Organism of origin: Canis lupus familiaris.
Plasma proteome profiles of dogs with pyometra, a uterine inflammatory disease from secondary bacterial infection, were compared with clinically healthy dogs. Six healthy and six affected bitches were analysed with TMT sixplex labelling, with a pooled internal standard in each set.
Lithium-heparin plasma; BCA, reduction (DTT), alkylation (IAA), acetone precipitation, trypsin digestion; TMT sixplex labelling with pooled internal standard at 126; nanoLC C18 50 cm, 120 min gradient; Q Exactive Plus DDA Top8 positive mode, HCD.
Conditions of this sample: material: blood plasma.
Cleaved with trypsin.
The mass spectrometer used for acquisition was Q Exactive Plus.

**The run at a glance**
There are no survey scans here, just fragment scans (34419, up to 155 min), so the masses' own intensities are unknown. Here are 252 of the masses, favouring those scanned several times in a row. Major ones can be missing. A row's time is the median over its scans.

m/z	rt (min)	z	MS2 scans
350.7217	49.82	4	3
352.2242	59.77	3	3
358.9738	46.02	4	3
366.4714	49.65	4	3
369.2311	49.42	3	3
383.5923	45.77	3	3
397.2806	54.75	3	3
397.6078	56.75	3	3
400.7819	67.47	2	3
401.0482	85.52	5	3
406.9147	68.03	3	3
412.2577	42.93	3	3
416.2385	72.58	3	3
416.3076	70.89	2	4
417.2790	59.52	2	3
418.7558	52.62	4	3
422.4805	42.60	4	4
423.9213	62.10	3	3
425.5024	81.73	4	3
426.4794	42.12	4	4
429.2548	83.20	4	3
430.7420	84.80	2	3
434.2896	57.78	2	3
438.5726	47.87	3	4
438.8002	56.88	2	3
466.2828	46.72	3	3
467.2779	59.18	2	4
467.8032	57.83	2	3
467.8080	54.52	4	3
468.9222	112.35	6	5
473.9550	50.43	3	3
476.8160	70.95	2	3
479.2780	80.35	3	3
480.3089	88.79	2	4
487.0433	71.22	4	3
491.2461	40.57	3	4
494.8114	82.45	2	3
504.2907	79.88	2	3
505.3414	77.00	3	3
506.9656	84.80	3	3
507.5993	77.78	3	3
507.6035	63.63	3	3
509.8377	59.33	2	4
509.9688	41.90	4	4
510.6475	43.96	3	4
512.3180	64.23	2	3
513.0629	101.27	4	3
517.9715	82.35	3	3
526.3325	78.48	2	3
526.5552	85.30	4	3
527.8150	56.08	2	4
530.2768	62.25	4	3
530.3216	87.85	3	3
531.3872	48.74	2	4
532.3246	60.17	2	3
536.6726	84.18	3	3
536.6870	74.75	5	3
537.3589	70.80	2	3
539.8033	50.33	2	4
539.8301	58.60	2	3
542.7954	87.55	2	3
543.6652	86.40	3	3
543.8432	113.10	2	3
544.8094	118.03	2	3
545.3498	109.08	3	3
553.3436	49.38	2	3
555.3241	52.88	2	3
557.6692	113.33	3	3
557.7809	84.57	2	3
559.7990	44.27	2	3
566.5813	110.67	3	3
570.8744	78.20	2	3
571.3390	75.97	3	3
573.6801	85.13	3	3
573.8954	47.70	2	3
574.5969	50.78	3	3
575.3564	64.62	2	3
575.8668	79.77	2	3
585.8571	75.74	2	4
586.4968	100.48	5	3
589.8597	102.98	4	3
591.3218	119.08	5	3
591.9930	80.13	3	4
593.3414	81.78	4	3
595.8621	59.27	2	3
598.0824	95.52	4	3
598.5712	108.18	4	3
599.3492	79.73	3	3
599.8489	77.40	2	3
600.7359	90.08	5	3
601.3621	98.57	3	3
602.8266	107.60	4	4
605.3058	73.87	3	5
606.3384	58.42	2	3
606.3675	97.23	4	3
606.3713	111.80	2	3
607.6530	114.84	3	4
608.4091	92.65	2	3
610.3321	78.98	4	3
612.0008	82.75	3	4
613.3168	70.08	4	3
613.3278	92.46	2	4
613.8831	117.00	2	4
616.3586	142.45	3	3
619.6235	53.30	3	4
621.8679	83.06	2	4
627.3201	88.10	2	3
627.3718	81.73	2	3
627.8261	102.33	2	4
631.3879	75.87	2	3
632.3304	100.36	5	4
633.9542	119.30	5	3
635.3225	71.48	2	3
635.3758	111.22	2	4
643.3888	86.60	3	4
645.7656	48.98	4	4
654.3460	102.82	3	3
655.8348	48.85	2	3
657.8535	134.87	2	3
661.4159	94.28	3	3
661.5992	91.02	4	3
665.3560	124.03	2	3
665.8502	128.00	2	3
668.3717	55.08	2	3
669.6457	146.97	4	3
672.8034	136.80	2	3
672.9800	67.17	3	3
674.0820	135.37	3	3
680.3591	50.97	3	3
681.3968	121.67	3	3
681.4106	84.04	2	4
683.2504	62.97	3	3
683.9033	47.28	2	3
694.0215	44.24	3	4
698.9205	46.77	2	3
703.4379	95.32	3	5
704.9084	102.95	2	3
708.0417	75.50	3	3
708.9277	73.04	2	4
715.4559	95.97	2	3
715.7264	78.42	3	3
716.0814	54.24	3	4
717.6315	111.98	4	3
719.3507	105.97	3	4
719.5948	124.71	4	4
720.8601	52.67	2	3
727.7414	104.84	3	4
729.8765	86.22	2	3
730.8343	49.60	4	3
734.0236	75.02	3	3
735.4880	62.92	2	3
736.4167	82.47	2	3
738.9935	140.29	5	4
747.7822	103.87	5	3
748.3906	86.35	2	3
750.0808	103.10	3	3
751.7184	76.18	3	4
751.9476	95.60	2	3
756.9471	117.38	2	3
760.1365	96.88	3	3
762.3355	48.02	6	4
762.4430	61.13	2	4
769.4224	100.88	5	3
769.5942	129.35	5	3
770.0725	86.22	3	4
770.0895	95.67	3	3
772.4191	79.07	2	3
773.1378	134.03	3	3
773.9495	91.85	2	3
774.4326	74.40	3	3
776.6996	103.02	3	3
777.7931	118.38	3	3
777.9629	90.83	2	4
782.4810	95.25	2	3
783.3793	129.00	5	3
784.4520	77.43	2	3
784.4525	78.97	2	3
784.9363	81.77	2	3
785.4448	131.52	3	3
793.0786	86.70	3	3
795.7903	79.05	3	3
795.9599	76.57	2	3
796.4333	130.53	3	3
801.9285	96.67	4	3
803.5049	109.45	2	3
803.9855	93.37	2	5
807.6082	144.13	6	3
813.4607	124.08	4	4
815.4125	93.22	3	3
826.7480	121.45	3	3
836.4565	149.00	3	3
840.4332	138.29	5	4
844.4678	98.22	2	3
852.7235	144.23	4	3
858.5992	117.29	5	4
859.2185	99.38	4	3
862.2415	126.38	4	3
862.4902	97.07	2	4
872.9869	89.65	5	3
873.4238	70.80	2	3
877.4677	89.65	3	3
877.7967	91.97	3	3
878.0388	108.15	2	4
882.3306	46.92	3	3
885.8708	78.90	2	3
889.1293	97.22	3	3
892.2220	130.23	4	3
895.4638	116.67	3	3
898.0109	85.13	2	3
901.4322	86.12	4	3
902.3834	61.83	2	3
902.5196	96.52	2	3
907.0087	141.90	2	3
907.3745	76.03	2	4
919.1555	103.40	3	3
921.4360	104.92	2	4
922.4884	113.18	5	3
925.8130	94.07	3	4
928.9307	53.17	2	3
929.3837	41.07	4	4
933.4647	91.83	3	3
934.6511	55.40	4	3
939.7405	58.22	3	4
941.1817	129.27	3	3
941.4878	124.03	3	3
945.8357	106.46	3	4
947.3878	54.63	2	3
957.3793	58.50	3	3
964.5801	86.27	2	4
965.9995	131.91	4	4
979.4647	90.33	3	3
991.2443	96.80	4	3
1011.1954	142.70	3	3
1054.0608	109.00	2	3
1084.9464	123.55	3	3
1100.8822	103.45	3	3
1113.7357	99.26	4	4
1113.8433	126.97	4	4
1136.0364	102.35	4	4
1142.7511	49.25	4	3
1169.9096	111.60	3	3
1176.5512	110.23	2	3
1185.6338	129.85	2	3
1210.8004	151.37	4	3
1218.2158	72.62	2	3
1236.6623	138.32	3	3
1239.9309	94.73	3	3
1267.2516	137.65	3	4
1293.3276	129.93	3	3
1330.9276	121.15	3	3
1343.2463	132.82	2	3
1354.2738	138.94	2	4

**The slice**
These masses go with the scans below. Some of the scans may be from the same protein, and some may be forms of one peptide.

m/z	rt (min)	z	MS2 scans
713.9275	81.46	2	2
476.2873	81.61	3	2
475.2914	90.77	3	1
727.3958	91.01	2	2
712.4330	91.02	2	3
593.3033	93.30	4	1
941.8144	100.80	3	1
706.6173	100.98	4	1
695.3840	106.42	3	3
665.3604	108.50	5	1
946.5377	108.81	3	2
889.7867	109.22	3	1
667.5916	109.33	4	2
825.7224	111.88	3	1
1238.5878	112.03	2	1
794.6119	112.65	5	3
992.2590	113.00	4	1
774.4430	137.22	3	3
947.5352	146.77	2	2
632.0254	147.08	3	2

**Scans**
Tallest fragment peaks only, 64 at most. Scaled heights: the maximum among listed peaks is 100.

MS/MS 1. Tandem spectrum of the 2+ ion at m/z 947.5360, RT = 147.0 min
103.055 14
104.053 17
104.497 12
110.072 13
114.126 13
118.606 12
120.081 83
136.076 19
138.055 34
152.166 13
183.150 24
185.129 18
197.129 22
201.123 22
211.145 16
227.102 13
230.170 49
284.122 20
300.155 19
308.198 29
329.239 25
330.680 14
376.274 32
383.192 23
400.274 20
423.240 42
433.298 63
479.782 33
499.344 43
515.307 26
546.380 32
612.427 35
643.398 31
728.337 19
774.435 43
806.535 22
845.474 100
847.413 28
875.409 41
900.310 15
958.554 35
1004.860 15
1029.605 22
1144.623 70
Interpretation: (tmt)-VGLSGMAIADITLLSGF (prob. 0.99)
From: C4a anaphylatoxin (LOC481722, A0A8P0PB17)
Explained peaks: {"b1 +(tmt)-V": 329.239, "b3 +GL": 499.344, "b5 +SG": 643.398, "b6 +M": 774.435, "b7 +A": 845.474, "b8 +I": 958.554, "b9 +A": 1029.605, "b10 +D": 1144.623, "internal-IAD": 300.155, "immonium M": 104.053, "immonium F": 120.081, "tag ion": 230.170}

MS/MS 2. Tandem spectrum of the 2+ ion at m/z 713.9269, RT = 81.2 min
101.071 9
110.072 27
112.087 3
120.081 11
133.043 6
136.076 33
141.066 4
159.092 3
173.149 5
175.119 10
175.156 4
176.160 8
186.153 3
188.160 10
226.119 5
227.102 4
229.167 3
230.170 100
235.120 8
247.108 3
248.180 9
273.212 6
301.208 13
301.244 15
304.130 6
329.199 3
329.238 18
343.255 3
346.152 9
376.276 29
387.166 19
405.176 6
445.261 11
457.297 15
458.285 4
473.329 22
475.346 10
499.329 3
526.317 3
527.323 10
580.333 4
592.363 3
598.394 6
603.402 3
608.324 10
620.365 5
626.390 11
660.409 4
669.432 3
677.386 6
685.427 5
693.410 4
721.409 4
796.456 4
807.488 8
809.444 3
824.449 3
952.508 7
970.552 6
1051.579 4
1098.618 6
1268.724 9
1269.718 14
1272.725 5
Interpretation: (tmt)-VQYGFQVK(tmt) (prob. 0.99)
From: C4a anaphylatoxin (LOC481722, A0A8P0PB17)
Explained peaks: {"y1 +K(tmt)": 376.276, "y2 +V": 475.346, "y3 +Q": 603.402, "y5 +GF": 807.488, "y6 +Y": 970.552, "y7 +Q": 1098.618, "b1 +(tmt)-V": 329.238, "b2 +Q": 457.297, "b3 +Y": 620.365, "b4 +G": 677.386, "b5 +F": 824.449, "b6 +Q": 952.508, "b7 +V": 1051.579, "a1": 301.244, "a3": 592.363, "a5": 796.456, "immonium Q": 101.071, "immonium F": 120.081, "immonium Y": 136.076, "tag ion": 230.170}

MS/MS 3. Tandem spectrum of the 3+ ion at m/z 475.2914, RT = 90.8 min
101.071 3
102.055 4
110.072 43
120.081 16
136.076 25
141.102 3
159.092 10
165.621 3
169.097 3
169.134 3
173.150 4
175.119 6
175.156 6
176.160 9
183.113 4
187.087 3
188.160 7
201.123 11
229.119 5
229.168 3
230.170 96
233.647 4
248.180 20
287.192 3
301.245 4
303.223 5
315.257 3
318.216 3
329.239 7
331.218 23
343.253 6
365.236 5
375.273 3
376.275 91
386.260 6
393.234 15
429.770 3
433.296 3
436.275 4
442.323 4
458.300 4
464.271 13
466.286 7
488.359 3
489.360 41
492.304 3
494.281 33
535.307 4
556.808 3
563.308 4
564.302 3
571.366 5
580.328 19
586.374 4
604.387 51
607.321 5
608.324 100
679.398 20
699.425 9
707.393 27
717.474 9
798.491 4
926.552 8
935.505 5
Interpretation: (tmt)-TYNVLDLK(tmt) (prob. 0.99)
From: C4a anaphylatoxin (LOC481722, A0A8P0PB17)
Explained peaks: {"y1 +K(tmt)": 376.275, "y2 +L": 489.360, "y3 +D": 604.387, "y4 +L": 717.474, "b1 +(tmt)-T": 331.218, "b2 +Y": 494.281, "b3 +N": 608.324, "b4 +V": 707.393, "b6 +LD": 935.505, "y3-H2O": 586.374, "a1": 303.223, "a2": 466.286, "a3": 580.328, "a4": 679.398, "internal-LD-CO": 201.123, "internal-LD": 229.119, "immonium Y": 136.076, "tag ion": 230.170}

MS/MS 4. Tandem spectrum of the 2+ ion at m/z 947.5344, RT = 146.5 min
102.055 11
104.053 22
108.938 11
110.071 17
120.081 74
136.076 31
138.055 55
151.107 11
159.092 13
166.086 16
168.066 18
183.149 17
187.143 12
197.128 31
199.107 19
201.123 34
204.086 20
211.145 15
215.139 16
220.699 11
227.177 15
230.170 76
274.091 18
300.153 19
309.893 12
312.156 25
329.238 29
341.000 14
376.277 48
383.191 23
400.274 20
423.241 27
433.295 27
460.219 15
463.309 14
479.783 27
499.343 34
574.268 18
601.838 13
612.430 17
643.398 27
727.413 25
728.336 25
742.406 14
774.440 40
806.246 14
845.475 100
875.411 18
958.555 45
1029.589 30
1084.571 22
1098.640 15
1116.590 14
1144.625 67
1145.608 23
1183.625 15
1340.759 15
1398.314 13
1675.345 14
Same precursor as scan 1. Shared peaks include scan 1's b1, b3, b5, b6, b7, b8, b9 and b10.
Interpretation: (tmt)-VGLSGMAIADITLLSGF (prob. 0.99)
From: C4a anaphylatoxin (LOC481722, A0A8P0PB17)
Explained peaks: {"y1 +F": 166.086, "b1 +(tmt)-V": 329.238, "b3 +GL": 499.343, "b5 +SG": 643.398, "b6 +M": 774.440, "b7 +A": 845.475, "b8 +I": 958.555, "b9 +A": 1029.589, "b10 +D": 1144.625, "internal-IAD": 300.153, "immonium M": 104.053, "immonium F": 120.081, "tag ion": 230.170}

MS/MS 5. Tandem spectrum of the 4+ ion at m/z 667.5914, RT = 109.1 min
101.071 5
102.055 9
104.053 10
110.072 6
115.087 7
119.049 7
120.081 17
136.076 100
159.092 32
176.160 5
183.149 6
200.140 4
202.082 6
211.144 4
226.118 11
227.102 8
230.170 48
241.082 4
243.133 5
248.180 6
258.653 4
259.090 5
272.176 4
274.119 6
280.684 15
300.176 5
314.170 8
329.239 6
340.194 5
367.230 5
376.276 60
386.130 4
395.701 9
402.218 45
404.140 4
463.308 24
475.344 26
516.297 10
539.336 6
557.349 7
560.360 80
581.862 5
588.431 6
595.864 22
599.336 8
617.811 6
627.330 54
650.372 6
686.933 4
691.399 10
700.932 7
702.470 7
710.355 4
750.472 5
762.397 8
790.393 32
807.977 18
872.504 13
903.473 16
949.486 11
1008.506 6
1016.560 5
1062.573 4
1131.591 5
Interpretation: (tmt)-GDPQYLLDSNSWIEEMPSK(tmt) (prob. 0.99)
From: C4a anaphylatoxin (LOC481722, A0A8P0PB17)
Explained peaks: {"y1 +K(tmt)": 376.276, "y2 +S": 463.308, "y3 +P": 560.360, "y3++": 280.684, "y4 +M": 691.399, "y6 +EE": 949.486, "y7 +I": 1062.573, "b2 +(tmt)-GD": 402.218, "b4 +PQ": 627.330, "b5 +Y": 790.393, "b6 +L": 903.473, "b7 +L": 1016.560, "b8 +D": 1131.591, "a4": 599.336, "a5": 762.397, "internal-SN": 202.082, "internal-PQ": 226.118, "internal-EE-H2O": 241.082, "internal-IE": 243.133, "internal-EE": 259.090, "internal-SW": 274.119, "internal-DSNS": 404.140, "immonium Q": 101.071, "immonium E": 102.055, "immonium M": 104.053, "immonium Y": 136.076, "immonium W": 159.092, "tag ion": 230.170}

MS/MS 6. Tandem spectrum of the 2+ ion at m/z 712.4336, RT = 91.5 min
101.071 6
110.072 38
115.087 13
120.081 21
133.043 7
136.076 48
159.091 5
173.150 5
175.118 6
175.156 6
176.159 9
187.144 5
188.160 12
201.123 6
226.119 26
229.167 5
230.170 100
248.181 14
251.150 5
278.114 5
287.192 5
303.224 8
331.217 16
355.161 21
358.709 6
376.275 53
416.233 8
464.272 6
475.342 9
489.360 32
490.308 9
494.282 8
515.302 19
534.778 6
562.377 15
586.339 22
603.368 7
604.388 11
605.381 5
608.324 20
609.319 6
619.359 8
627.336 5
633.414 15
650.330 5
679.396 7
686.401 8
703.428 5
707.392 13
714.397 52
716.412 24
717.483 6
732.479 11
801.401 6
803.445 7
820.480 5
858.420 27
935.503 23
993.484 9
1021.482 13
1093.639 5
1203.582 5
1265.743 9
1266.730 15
The same neutral mass as scan 3, in a different charge state. Recurring here: that scan's b1, b2, b3, b4, b6, y1, y2 and y3.
Interpretation: (tmt)-TYNVLDLK(tmt) (prob. 0.99)
From: C4a anaphylatoxin (LOC481722, A0A8P0PB17)
Explained peaks: {"y1 +K(tmt)": 376.275, "y2 +L": 489.360, "y3 +D": 604.388, "y7": 1093.639, "b1 +(tmt)-T": 331.217, "b2 +Y": 494.282, "b3 +N": 608.324, "b4 +V": 707.392, "b5 +L": 820.480, "b6 +D": 935.503, "b5-NH3": 803.445, "a1": 303.224, "a4": 679.396, "precursor-H2O++": 703.428, "immonium Y": 136.076, "tag ion": 230.170}

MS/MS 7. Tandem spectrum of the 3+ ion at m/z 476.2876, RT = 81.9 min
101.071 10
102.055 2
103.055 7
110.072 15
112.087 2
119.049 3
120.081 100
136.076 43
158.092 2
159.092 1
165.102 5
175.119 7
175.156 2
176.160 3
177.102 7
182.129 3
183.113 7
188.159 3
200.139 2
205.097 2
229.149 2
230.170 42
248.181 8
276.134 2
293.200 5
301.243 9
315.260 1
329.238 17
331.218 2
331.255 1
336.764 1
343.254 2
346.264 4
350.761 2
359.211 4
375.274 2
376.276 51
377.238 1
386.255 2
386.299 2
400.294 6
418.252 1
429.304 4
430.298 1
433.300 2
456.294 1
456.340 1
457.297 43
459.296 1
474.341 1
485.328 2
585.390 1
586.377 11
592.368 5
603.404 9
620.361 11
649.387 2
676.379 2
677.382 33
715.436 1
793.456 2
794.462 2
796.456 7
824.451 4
Same neutral mass as scan 2, at another charge. Shared peaks include scan 2's b1, b2, b3, b4, b5, y1 and y3.
Interpretation: (tmt)-VQYGFQVK(tmt) (prob. 0.99)
From: C4a anaphylatoxin (LOC481722, A0A8P0PB17)
Explained peaks: {"y1 +K(tmt)": 376.276, "y3 +QV": 603.404, "b1 +(tmt)-V": 329.238, "b2 +Q": 457.297, "b3 +Y": 620.361, "b4 +G": 677.382, "b5 +F": 824.451, "y3-H2O": 585.390, "y3-NH3": 586.377, "a1": 301.243, "a2": 429.304, "a3": 592.368, "a4": 649.387, "a5": 796.456, "internal-GF-CO": 177.102, "internal-GF": 205.097, "internal-FQ": 276.134, "immonium Q": 101.071, "immonium F": 120.081, "immonium Y": 136.076, "tag ion": 230.170}

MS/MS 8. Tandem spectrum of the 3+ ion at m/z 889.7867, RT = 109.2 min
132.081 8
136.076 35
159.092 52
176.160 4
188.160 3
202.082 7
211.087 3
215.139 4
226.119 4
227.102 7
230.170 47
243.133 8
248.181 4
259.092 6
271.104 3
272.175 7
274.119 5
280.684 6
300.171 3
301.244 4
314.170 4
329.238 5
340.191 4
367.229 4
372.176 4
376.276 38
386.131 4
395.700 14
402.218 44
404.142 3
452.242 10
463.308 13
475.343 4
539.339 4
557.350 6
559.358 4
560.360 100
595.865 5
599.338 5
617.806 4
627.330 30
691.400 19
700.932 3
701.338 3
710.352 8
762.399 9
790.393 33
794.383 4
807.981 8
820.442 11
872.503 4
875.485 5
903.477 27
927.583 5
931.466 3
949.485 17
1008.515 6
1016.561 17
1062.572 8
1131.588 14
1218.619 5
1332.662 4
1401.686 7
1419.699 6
The same neutral mass as scan 5, at another charge and at about the same time. Recurring here: scan 5's b8, y1, y2, y3, y3++, y4, y6 and y7.
Interpretation: (tmt)-GDPQYLLDSNSWIEEMPSK(tmt) (prob. 0.99)
From: C4a anaphylatoxin (LOC481722, A0A8P0PB17)
Explained peaks: {"y1 +K(tmt)": 376.276, "y2 +S": 463.308, "y3 +P": 560.360, "y3++": 280.684, "y4 +M": 691.400, "y5 +E": 820.442, "y6 +E": 949.485, "y7 +I": 1062.572, "y18+++": 794.383, "b2 +(tmt)-GD": 402.218, "b4 +PQ": 627.330, "b5 +Y": 790.393, "b6 +L": 903.477, "b7 +L": 1016.561, "b8 +D": 1131.588, "b9 +S": 1218.619, "b10 +N": 1332.662, "b11 +S": 1419.699, "b11-H2O": 1401.686, "a4": 599.338, "a5": 762.399, "a6": 875.485, "internal-SN": 202.082, "internal-IE-CO": 215.139, "internal-PQ": 226.119, "internal-IE": 243.133, "internal-EE": 259.092, "internal-WI-CO": 272.175, "internal-SW": 274.119, "internal-WI": 300.171, "internal-IEE": 372.176, "internal-DSNS": 404.142, "immonium Y": 136.076, "immonium W": 159.092, "tag ion": 230.170}

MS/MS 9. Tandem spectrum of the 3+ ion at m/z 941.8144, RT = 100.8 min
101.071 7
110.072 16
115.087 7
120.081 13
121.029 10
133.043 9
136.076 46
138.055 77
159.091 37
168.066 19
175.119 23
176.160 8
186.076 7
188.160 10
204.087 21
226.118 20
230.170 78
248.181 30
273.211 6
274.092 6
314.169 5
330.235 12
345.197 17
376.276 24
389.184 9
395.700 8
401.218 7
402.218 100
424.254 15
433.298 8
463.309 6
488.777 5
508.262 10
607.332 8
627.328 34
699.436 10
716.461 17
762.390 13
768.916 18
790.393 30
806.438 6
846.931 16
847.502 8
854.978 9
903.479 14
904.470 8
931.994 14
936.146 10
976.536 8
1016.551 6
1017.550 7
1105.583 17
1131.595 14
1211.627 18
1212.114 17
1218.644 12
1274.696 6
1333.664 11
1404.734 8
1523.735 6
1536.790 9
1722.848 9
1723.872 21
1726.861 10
Relative to scan 8, this peptide measures about 156.08 Da heavier. The peaks in common include scan 8's b2, b4, b5, b6, b7 and b8. Moved by the same mass: scan 8's y4 to 847.502 (y5 here), y5 to 976.536 (y6 here), y6 to 1105.583 (y7 here).
Interpretation: (tmt)-GDPQYLLDSNSWIEEMPSK(tmt)R (prob. 0.90)
From: C4a anaphylatoxin (LOC481722, A0A8P0PB17)
Explained peaks: {"y1 +R": 175.119, "y4 +PSK(tmt)": 716.461, "y5 +M": 847.502, "y5++": 424.254, "y6 +E": 976.536, "y6++": 488.777, "y7 +E": 1105.583, "y9 +WI": 1404.734, "y12++ +SNS": 846.931, "y18++": 1211.627, "b2 +(tmt)-GD": 402.218, "b4 +PQ": 627.328, "b5 +Y": 790.393, "b6 +L": 903.479, "b7 +L": 1016.551, "b8 +D": 1131.595, "y4-NH3": 699.436, "precursor-NH3+++": 936.146, "internal-PQ": 226.118, "internal-PQY": 389.184, "immonium Q": 101.071, "immonium Y": 136.076, "immonium W": 159.091, "tag ion": 230.170, "b7 isotope": 1017.550}

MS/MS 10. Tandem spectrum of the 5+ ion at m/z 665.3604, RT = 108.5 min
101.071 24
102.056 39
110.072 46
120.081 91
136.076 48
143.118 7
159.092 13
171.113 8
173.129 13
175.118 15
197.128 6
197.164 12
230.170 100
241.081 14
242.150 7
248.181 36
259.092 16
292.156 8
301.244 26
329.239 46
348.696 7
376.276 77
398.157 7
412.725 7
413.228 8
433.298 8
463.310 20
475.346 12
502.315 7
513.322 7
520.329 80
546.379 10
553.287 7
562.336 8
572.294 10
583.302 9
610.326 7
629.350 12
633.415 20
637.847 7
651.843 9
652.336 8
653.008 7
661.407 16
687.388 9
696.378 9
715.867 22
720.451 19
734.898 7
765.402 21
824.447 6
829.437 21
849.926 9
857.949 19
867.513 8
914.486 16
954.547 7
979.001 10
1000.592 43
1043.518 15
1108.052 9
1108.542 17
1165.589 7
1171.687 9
Interpretation: (tmt)-SHELQLNNHQVQGLEEELQFSLGSK(tmt) (prob. 0.90)
From: C4a anaphylatoxin (LOC481722, A0A8P0PB17)
Explained peaks: {"y1 +K(tmt)": 376.276, "y2 +S": 463.310, "y3 +G": 520.329, "y4 +L": 633.415, "y5 +S": 720.451, "y6 +F": 867.513, "b3 +(tmt)-SHE": 583.302, "b3++": 292.156, "b4 +L": 696.378, "b4++": 348.696, "b5 +Q": 824.447, "b5++": 412.725, "b9++": 651.843, "b10++ +Q": 715.867, "b11++ +V": 765.402, "b12++ +Q": 829.437, "b12+++": 553.287, "b13++ +G": 857.949, "b13+++": 572.294, "b14++ +L": 914.486, "b15++ +E": 979.001, "b15+++": 653.008, "b16++ +E": 1043.518, "b17++ +E": 1108.052, "y3-H2O": 502.315, "internal-GL-CO": 143.118, "internal-GL": 171.113, "internal-EE-H2O": 241.081, "internal-LQ": 242.150, "internal-EE": 259.092, "immonium Q": 101.071, "immonium E": 102.056, "immonium H": 110.072, "immonium F": 120.081, "tag ion": 230.170, "b5++ isotope": 413.228}

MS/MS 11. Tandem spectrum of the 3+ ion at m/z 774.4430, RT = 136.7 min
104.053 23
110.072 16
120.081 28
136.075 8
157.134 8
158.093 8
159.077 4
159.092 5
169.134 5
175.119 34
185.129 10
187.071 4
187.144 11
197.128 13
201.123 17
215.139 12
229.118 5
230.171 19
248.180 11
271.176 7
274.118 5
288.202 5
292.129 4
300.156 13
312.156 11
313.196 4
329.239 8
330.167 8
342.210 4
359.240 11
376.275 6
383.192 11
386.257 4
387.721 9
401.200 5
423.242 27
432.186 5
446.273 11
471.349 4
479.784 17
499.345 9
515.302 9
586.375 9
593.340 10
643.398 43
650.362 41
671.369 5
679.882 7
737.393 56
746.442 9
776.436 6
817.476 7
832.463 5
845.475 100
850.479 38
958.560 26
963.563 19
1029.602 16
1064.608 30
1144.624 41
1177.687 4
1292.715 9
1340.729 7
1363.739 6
Against scan 1, this peptide measures about 427.25 Da heavier. The peaks in common include scan 1's b1, b3, b5, b7, b8, b9 and b10.
Interpretation: (tmt)-VGLSGMAIADITLLSGFSALR (prob. 0.99)
From: C4a anaphylatoxin (LOC481722, A0A8P0PB17)
Explained peaks: {"y1 +R": 175.119, "y2 +L": 288.202, "y3 +A": 359.240, "y4 +S": 446.273, "y5 +F": 593.340, "y6 +G": 650.362, "y7 +S": 737.393, "y8 +L": 850.479, "y9 +L": 963.563, "y10 +T": 1064.608, "y11 +I": 1177.687, "y12 +D": 1292.715, "b1 +(tmt)-V": 329.239, "b2 +G": 386.257, "b3 +L": 499.345, "b4 +S": 586.375, "b5 +G": 643.398, "b7 +MA": 845.475, "b8 +I": 958.560, "b9 +A": 1029.602, "b10 +D": 1144.624, "y1-NH3": 158.093, "y2-NH3": 271.176, "y3-NH3": 342.210, "y8-H2O": 832.463, "a3": 471.349, "a7": 817.476, "internal-AI-CO": 157.134, "internal-SA": 159.077, "internal-AI": 185.129, "internal-AD": 187.071, "internal-IT-CO": 187.144, "internal-IT-H2O": 197.128, "internal-LS": 201.123, "internal-IT": 215.139, "internal-DI": 229.118, "internal-SGF-H2O": 274.118, "internal-SGF": 292.129, "internal-IAD": 300.156, "internal-DIT-H2O": 312.156, "internal-DIT": 330.167, "internal-ADIT": 401.200, "immonium M": 104.053, "immonium F": 120.081, "tag ion": 230.171}

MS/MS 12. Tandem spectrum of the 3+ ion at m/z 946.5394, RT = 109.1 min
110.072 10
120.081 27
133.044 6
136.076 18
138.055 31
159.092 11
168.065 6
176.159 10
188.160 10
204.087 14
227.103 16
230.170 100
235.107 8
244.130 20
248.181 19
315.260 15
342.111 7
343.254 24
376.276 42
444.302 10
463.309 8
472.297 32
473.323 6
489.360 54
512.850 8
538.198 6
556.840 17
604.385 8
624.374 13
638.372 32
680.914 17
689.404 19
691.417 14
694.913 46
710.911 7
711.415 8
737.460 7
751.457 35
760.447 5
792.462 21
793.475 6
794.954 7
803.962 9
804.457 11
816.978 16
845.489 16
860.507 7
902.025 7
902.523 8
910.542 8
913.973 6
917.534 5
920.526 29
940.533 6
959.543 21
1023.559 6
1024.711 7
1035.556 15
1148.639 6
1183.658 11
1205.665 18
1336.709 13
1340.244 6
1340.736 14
Interpretation: (tmt)-LEPGK(tmt)EYLIMGLDGATSDLK(tmt) (prob. 0.99)
From: C4a anaphylatoxin (LOC481722, A0A8P0PB17)
Explained peaks: {"y1 +K(tmt)": 376.276, "y2 +L": 489.360, "y3 +D": 604.385, "y4 +S": 691.417, "y5 +T": 792.462, "y7 +GA": 920.526, "y8 +D": 1035.556, "y9 +L": 1148.639, "y10 +G": 1205.665, "y11 +M": 1336.709, "y18++": 1183.658, "b1 +(tmt)-L": 343.254, "b2 +E": 472.297, "b6++": 556.840, "b7++ +Y": 638.372, "b8++ +L": 694.913, "b9++ +I": 751.457, "b10++ +M": 816.978, "b11++ +G": 845.489, "b12++ +L": 902.025, "b13++ +D": 959.543, "y7-H2O": 902.523, "a1": 315.260, "a2": 444.302, "precursor-H2O+++": 940.533, "internal-EP": 227.103, "internal-PGK(tmt)EYL": 917.534, "immonium Y": 136.076, "tag ion": 230.170}

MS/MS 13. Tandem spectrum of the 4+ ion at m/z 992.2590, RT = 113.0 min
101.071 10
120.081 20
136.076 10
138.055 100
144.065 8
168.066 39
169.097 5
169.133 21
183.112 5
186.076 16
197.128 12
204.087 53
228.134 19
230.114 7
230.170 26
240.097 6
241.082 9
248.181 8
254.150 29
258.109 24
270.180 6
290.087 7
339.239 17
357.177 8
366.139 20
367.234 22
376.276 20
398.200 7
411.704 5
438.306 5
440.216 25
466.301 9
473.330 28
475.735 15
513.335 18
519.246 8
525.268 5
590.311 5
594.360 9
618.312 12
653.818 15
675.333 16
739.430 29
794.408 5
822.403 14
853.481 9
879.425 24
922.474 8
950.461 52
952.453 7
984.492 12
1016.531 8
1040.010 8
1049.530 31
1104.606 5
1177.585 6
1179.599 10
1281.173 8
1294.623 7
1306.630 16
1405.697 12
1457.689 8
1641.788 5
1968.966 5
Interpretation: (tmt)-EC(cam)VGFGAVQEVPVGLVQPASAALYDYYNPEHK(tmt) (prob. 0.99)
From: C4a anaphylatoxin (LOC481722, A0A8P0PB17)
Explained peaks: {"y1 +K(tmt)": 376.276, "y2 +H": 513.335, "y4 +PE": 739.430, "y5 +N": 853.481, "y6 +Y": 1016.531, "y7 +Y": 1179.599, "y8 +D": 1294.623, "y9 +Y": 1457.689, "y15++": 984.492, "y21++": 1281.173, "b2 +(tmt)-EC(cam)": 519.246, "b3 +V": 618.312, "b4 +G": 675.333, "b5 +F": 822.403, "b6 +G": 879.425, "b7 +A": 950.461, "b8 +V": 1049.530, "b9 +Q": 1177.585, "b10 +E": 1306.630, "b11 +V": 1405.697, "y16-NH3++": 1040.010, "a5": 794.408, "internal-GAV": 228.134, "internal-ASA": 230.114, "internal-PVG": 254.150, "internal-VGL": 270.180, "internal-VQE": 357.177, "internal-PVGL": 367.234, "internal-PVGLV": 466.301, "internal-PVGLVQ": 594.360, "immonium Q": 101.071, "immonium F": 120.081, "immonium Y": 136.076, "tag ion": 230.170}

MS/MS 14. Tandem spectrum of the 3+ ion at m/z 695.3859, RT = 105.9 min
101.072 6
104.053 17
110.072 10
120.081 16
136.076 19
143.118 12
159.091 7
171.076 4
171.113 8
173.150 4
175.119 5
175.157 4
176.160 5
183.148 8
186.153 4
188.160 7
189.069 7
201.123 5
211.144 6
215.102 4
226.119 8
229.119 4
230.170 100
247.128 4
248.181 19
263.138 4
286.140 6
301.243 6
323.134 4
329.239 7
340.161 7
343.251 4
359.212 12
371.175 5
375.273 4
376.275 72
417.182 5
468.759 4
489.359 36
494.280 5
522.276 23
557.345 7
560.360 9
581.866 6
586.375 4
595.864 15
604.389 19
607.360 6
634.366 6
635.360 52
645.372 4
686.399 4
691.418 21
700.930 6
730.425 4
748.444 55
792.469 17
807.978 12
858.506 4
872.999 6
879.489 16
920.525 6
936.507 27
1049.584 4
Against scan 12, the neutral mass is about 753.46 Da lighter. The peaks in common include that scan's y1, y2, y3, y4, y5 and y7.
Interpretation: (tmt)-EYLIMGLDGATSDLK(tmt) (prob. 0.99)
From: C4a anaphylatoxin (LOC481722, A0A8P0PB17)
Explained peaks: {"y1 +K(tmt)": 376.275, "y2 +L": 489.359, "y3 +D": 604.389, "y4 +S": 691.418, "y5 +T": 792.469, "y7 +GA": 920.525, "b1 +(tmt)-E": 359.212, "b2 +Y": 522.276, "b3 +L": 635.360, "b4 +I": 748.444, "b5 +M": 879.489, "b6 +G": 936.507, "b7 +L": 1049.584, "y3-H2O": 586.375, "a2": 494.280, "a3": 607.360, "internal-GL-CO": 143.118, "internal-GL": 171.113, "internal-MG": 189.069, "internal-LD-CO": 201.123, "internal-LD": 229.119, "internal-GLD": 286.140, "internal-MGLD": 417.182, "immonium M": 104.053, "immonium Y": 136.076, "tag ion": 230.170}

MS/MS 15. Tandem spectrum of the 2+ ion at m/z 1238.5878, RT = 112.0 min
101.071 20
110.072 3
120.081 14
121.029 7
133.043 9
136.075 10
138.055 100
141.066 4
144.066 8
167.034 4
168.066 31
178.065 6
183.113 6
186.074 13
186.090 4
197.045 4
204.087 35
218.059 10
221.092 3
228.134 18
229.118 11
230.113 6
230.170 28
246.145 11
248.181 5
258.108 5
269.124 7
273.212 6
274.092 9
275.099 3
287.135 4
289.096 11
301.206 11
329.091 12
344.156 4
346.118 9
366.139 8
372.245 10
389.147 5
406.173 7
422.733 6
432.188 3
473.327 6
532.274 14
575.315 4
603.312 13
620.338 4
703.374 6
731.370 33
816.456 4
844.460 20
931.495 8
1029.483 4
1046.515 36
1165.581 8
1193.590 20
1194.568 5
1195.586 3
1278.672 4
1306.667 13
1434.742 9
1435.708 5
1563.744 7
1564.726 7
Interpretation: (tmt)-AAC(cam)AQLSDFLQEYGTQGC(cam)QV picked at isotope +1 (prob. 0.98)
From: C4a anaphylatoxin (LOC481722, A0A8P0PB17)
Explained peaks: {"y2 +QV": 246.145, "y3 +C(cam)": 406.173, "b1 +(tmt)-A": 301.206, "b2 +A": 372.245, "b3 +C(cam)": 532.274, "b4 +A": 603.312, "b5 +Q": 731.370, "b6 +L": 844.460, "b7 +S": 931.495, "b8 +D": 1046.515, "b9 +F": 1193.590, "b10 +L": 1306.667, "b11 +Q": 1434.742, "b12 +E": 1563.744, "y2-H2O": 228.134, "y2-NH3": 229.118, "y3-NH3": 389.147, "b8-NH3": 1029.483, "a1": 273.212, "a4": 575.315, "a5": 703.374, "a6": 816.456, "a9": 1165.581, "a10": 1278.672, "internal-GTQ-H2O": 269.124, "internal-GTQ": 287.135, "internal-GTQG": 344.156, "internal-QGC(cam)": 346.118, "immonium Q": 101.071, "immonium F": 120.081, "immonium C(cam)": 133.043, "immonium Y": 136.075, "tag ion": 230.170}

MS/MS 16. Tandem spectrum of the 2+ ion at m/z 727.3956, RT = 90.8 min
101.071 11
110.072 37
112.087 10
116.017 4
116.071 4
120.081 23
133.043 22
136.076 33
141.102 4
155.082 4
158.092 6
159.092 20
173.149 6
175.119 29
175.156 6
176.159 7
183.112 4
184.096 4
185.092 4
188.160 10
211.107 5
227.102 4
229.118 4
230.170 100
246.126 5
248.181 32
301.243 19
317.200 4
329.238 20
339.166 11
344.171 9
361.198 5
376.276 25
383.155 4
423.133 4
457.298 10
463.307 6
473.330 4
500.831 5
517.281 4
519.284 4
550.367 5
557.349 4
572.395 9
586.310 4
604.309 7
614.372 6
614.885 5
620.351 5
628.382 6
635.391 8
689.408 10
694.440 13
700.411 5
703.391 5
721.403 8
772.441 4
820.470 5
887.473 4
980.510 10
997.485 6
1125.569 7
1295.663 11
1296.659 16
Interpretation: (tmt)-VQYTVC(cam)IWR (prob. 0.99)
From: C4a anaphylatoxin (LOC481722, A0A8P0PB17)
Explained peaks: {"y1 +R": 175.119, "y2 +W": 361.198, "y7": 997.485, "y8 +Q": 1125.569, "b1 +(tmt)-V": 329.238, "b2 +Q": 457.298, "b3 +Y": 620.351, "b4 +T": 721.403, "b5 +V": 820.470, "b6 +C(cam)": 980.510, "y1-NH3": 158.092, "y2-NH3": 344.171, "b4-H2O": 703.391, "a1": 301.243, "immonium Q": 101.071, "immonium R-NH3": 112.087, "immonium C(cam)": 133.043, "immonium Y": 136.076, "immonium W": 159.092, "tag ion": 230.170}

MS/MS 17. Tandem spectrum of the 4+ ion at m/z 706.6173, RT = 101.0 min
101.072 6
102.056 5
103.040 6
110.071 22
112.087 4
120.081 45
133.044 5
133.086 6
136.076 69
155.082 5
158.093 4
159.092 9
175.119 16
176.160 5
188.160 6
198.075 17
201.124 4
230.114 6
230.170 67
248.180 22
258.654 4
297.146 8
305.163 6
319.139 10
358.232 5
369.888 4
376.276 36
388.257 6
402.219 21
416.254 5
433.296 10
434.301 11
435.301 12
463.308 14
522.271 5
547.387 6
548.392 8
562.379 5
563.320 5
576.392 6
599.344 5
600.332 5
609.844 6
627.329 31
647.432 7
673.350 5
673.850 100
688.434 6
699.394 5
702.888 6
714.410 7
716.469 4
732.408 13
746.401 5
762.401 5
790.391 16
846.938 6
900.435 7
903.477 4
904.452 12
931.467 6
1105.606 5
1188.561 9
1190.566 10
The same neutral mass as scan 9, in a different charge state and at about the same time. The peaks in common include scan 9's b2, b4, b5, b6, y1, y4, y7 and y12++.
Interpretation: (tmt)-GDPQYLLDSNSWIEEMPSK(tmt)R (prob. 0.99)
From: C4a anaphylatoxin (LOC481722, A0A8P0PB17)
Explained peaks: {"y1 +R": 175.119, "y4 +PSK(tmt)": 716.469, "y7 +EEM": 1105.606, "y8++ +I": 609.844, "y9++ +W": 702.888, "y10++ +S": 746.401, "y12++ +SN": 846.938, "y13++ +D": 904.452, "b2 +(tmt)-GD": 402.219, "b4 +PQ": 627.329, "b5 +Y": 790.391, "b6 +L": 903.477, "y1-NH3": 158.093, "a5": 762.401, "immonium Q": 101.072, "immonium E": 102.056, "immonium R-NH3": 112.087, "immonium Y": 136.076, "immonium W": 159.092, "tag ion": 230.170}

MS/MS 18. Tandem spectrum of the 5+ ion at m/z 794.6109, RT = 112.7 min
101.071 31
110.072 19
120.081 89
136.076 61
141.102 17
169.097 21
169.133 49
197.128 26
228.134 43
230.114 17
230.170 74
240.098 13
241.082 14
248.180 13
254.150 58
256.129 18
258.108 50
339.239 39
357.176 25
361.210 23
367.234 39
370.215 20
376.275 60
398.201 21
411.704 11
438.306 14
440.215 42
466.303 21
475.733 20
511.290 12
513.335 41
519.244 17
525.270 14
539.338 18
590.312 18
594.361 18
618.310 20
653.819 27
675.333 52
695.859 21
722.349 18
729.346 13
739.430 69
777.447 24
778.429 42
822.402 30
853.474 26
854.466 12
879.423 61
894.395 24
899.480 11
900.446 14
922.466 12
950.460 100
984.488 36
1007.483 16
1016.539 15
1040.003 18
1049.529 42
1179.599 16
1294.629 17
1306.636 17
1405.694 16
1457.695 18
Interpretation: (tmt)-EC(cam)VGFGAVQEVPVGLVQPASAALYDYYNPEHK(tmt) picked at isotope +3 (prob. 0.95)
From: C4a anaphylatoxin (LOC481722, A0A8P0PB17)
Explained peaks: {"y1 +K(tmt)": 376.275, "y2 +H": 513.335, "y4 +PE": 739.430, "y4++": 370.215, "y5 +N": 853.474, "y6 +Y": 1016.539, "y7 +Y": 1179.599, "y8 +D": 1294.629, "y9 +Y": 1457.695, "y9++": 729.346, "y13++": 900.446, "y15++ +PA": 984.488, "b2 +(tmt)-EC(cam)": 519.244, "b3 +V": 618.310, "b4 +G": 675.333, "b5 +F": 822.402, "b6 +G": 879.423, "b7 +A": 950.460, "b8 +V": 1049.529, "b10 +QE": 1306.636, "b11 +V": 1405.694, "y4-H2O++": 361.210, "y16-NH3++": 1040.003, "a7": 922.466, "internal-PA-CO": 141.102, "internal-PA": 169.097, "internal-VP-CO": 169.133, "internal-VP": 197.128, "internal-VQ": 228.134, "internal-ASA": 230.114, "internal-QE-H2O": 240.098, "internal-PVG": 254.150, "internal-PAS": 256.129, "internal-QE": 258.108, "internal-VQE": 357.176, "internal-PVGL": 367.234, "internal-PASAA": 398.201, "internal-PVGLV": 466.303, "internal-PASAAL": 511.290, "internal-PVGLVQ": 594.361, "immonium Q": 101.071, "immonium H": 110.072, "immonium F": 120.081, "immonium Y": 136.076, "tag ion": 230.170}

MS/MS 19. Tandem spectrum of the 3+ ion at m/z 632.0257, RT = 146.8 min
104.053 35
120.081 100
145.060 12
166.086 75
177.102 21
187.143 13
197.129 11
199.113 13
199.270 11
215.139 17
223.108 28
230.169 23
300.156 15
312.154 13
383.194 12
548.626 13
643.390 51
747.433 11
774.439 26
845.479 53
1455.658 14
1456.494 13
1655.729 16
Same neutral mass as scan 4, at another charge and at about the same time. The peaks in common include that scan's b6, b7 and y1.
Interpretation: (tmt)-VGLSGMAIADITLLSGF (prob. 0.90)
From: C4a anaphylatoxin (LOC481722, A0A8P0PB17)
Explained peaks: {"y1 +F": 166.086, "y2 +G": 223.108, "b6": 774.439, "b7 +A": 845.479, "internal-SG": 145.060, "internal-IT-CO": 187.143, "internal-IT-H2O": 197.129, "internal-IT": 215.139, "internal-IAD": 300.156, "immonium M": 104.053, "immonium F": 120.081, "tag ion": 230.169}

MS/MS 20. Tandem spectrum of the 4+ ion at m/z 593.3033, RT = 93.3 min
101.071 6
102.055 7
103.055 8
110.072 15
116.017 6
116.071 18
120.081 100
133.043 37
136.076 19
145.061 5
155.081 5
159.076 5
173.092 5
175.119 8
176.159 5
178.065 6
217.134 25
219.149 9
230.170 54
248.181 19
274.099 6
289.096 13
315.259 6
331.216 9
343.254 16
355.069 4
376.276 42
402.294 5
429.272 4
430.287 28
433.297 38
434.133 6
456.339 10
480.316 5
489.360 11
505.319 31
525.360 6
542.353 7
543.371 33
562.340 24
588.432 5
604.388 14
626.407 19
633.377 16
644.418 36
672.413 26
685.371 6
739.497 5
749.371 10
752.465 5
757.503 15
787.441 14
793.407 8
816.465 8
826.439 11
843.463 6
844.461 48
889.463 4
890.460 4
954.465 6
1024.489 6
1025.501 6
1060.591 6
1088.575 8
Interpretation: (tmt)-LLSTLC(cam)SADVC(cam)QC(cam)AEGK(tmt) (prob. 0.99)
From: C4a anaphylatoxin (LOC481722, A0A8P0PB17)
Explained peaks: {"y1 +K(tmt)": 376.276, "y2 +G": 433.297, "y3 +E": 562.340, "y4 +A": 633.377, "y5 +C(cam)": 793.407, "b1 +(tmt)-L": 343.254, "b2 +L": 456.339, "b3 +S": 543.371, "b4 +T": 644.418, "b5 +L": 757.503, "b3-H2O": 525.360, "b4-H2O": 626.407, "b5-H2O": 739.497, "a1": 315.259, "internal-C(cam)SAD": 434.133, "immonium Q": 101.071, "immonium E": 102.055, "immonium C(cam)": 133.043, "tag ion": 230.170}

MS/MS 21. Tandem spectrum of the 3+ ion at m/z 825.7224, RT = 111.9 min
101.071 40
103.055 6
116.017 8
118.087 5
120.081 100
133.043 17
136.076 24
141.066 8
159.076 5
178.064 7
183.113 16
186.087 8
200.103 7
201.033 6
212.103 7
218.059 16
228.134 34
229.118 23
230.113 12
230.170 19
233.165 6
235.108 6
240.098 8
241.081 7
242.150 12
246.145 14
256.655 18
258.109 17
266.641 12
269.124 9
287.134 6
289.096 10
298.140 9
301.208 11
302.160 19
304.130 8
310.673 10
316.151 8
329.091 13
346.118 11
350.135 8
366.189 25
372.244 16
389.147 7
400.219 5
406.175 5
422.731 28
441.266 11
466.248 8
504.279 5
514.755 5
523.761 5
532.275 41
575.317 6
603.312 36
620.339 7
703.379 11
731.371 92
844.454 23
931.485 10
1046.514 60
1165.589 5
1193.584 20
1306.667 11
Interpretation: (tmt)-AAC(cam)AQLSDFLQEYGTQGC(cam)QV (prob. 0.99)
From: C4a anaphylatoxin (LOC481722, A0A8P0PB17)
Explained peaks: {"y1 +V": 118.087, "y2 +Q": 246.145, "y3 +C(cam)": 406.175, "b1 +(tmt)-A": 301.208, "b2 +A": 372.244, "b3 +C(cam)": 532.275, "b4 +A": 603.312, "b5 +Q": 731.371, "b6 +L": 844.454, "b7 +S": 931.485, "b8 +D": 1046.514, "b9 +F": 1193.584, "b10 +L": 1306.667, "y2-H2O": 228.134, "y2-NH3": 229.118, "y3-NH3": 389.147, "a3": 504.279, "a4": 575.317, "a5": 703.379, "a9": 1165.589, "internal-GT-H2O": 141.066, "internal-GT": 159.076, "internal-QG": 186.087, "internal-AQ": 200.103, "internal-TQ-H2O": 212.103, "internal-GC(cam)": 218.059, "internal-TQ": 230.113, "internal-QE-H2O": 240.098, "internal-QL": 242.150, "internal-QE": 258.109, "internal-GTQ-H2O": 269.124, "internal-GTQ": 287.134, "internal-C(cam)Q": 289.096, "internal-LSD-H2O": 298.140, "internal-LSD": 316.151, "internal-QGC(cam)": 346.118, "internal-SDF": 350.135, "internal-AQLS": 400.219, "immonium Q": 101.071, "immonium F": 120.081, "immonium C(cam)": 133.043, "immonium Y": 136.076, "tag ion": 230.170}

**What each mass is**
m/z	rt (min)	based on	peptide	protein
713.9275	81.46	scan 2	(tmt)-VQYGFQVK(tmt)	C4a anaphylatoxin (A0A8P0PB17)
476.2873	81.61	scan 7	(tmt)-VQYGFQVK(tmt)	C4a anaphylatoxin (A0A8P0PB17)
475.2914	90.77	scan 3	(tmt)-TYNVLDLK(tmt)	C4a anaphylatoxin (A0A8P0PB17)
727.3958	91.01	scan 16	(tmt)-VQYTVC(cam)IWR	C4a anaphylatoxin (A0A8P0PB17)
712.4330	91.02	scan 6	(tmt)-TYNVLDLK(tmt)	C4a anaphylatoxin (A0A8P0PB17)
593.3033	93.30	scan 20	(tmt)-LLSTLC(cam)SADVC(cam)QC(cam)AEGK(tmt)	C4a anaphylatoxin (A0A8P0PB17)
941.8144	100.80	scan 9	(tmt)-GDPQYLLDSNSWIEEMPSK(tmt)R	C4a anaphylatoxin (A0A8P0PB17)
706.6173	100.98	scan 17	(tmt)-GDPQYLLDSNSWIEEMPSK(tmt)R	C4a anaphylatoxin (A0A8P0PB17)
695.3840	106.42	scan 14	(tmt)-EYLIMGLDGATSDLK(tmt)	C4a anaphylatoxin (A0A8P0PB17)
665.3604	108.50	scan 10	(tmt)-SHELQLNNHQVQGLEEELQFSLGSK(tmt)	C4a anaphylatoxin (A0A8P0PB17)
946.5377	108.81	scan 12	(tmt)-LEPGK(tmt)EYLIMGLDGATSDLK(tmt)	C4a anaphylatoxin (A0A8P0PB17)
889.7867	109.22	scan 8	(tmt)-GDPQYLLDSNSWIEEMPSK(tmt)	C4a anaphylatoxin (A0A8P0PB17)
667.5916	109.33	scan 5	(tmt)-GDPQYLLDSNSWIEEMPSK(tmt)	C4a anaphylatoxin (A0A8P0PB17)
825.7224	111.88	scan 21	(tmt)-AAC(cam)AQLSDFLQEYGTQGC(cam)QV	C4a anaphylatoxin (A0A8P0PB17)
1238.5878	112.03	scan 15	(tmt)-AAC(cam)AQLSDFLQEYGTQGC(cam)QV picked at isotope +1	C4a anaphylatoxin (A0A8P0PB17)
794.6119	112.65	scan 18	(tmt)-EC(cam)VGFGAVQEVPVGLVQPASAALYDYYNPEHK(tmt) picked at isotope +3	C4a anaphylatoxin (A0A8P0PB17)
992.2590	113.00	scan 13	(tmt)-EC(cam)VGFGAVQEVPVGLVQPASAALYDYYNPEHK(tmt)	C4a anaphylatoxin (A0A8P0PB17)
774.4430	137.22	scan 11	(tmt)-VGLSGMAIADITLLSGFSALR	C4a anaphylatoxin (A0A8P0PB17)
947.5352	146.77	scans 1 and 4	(tmt)-VGLSGMAIADITLLSGF	C4a anaphylatoxin (A0A8P0PB17)
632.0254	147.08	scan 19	(tmt)-VGLSGMAIADITLLSGF	C4a anaphylatoxin (A0A8P0PB17)

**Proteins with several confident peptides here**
- Scans 1, 2, 3, 4, 5, 6, 7, 8, 9, 10, 11, 12, 13, 14, 15, 16, 17, 18, 19, 20 and 21: 13 peptides of C4a anaphylatoxin (LOC481722, A0A8P0PB17). These scans cover residues 1495-1519, 1537-1544, 1620-1628, 1632-1652, 1688-1719, 1732-1748, 1777-1784, 1831-1870 and 1879-1898 of its 1898 residues.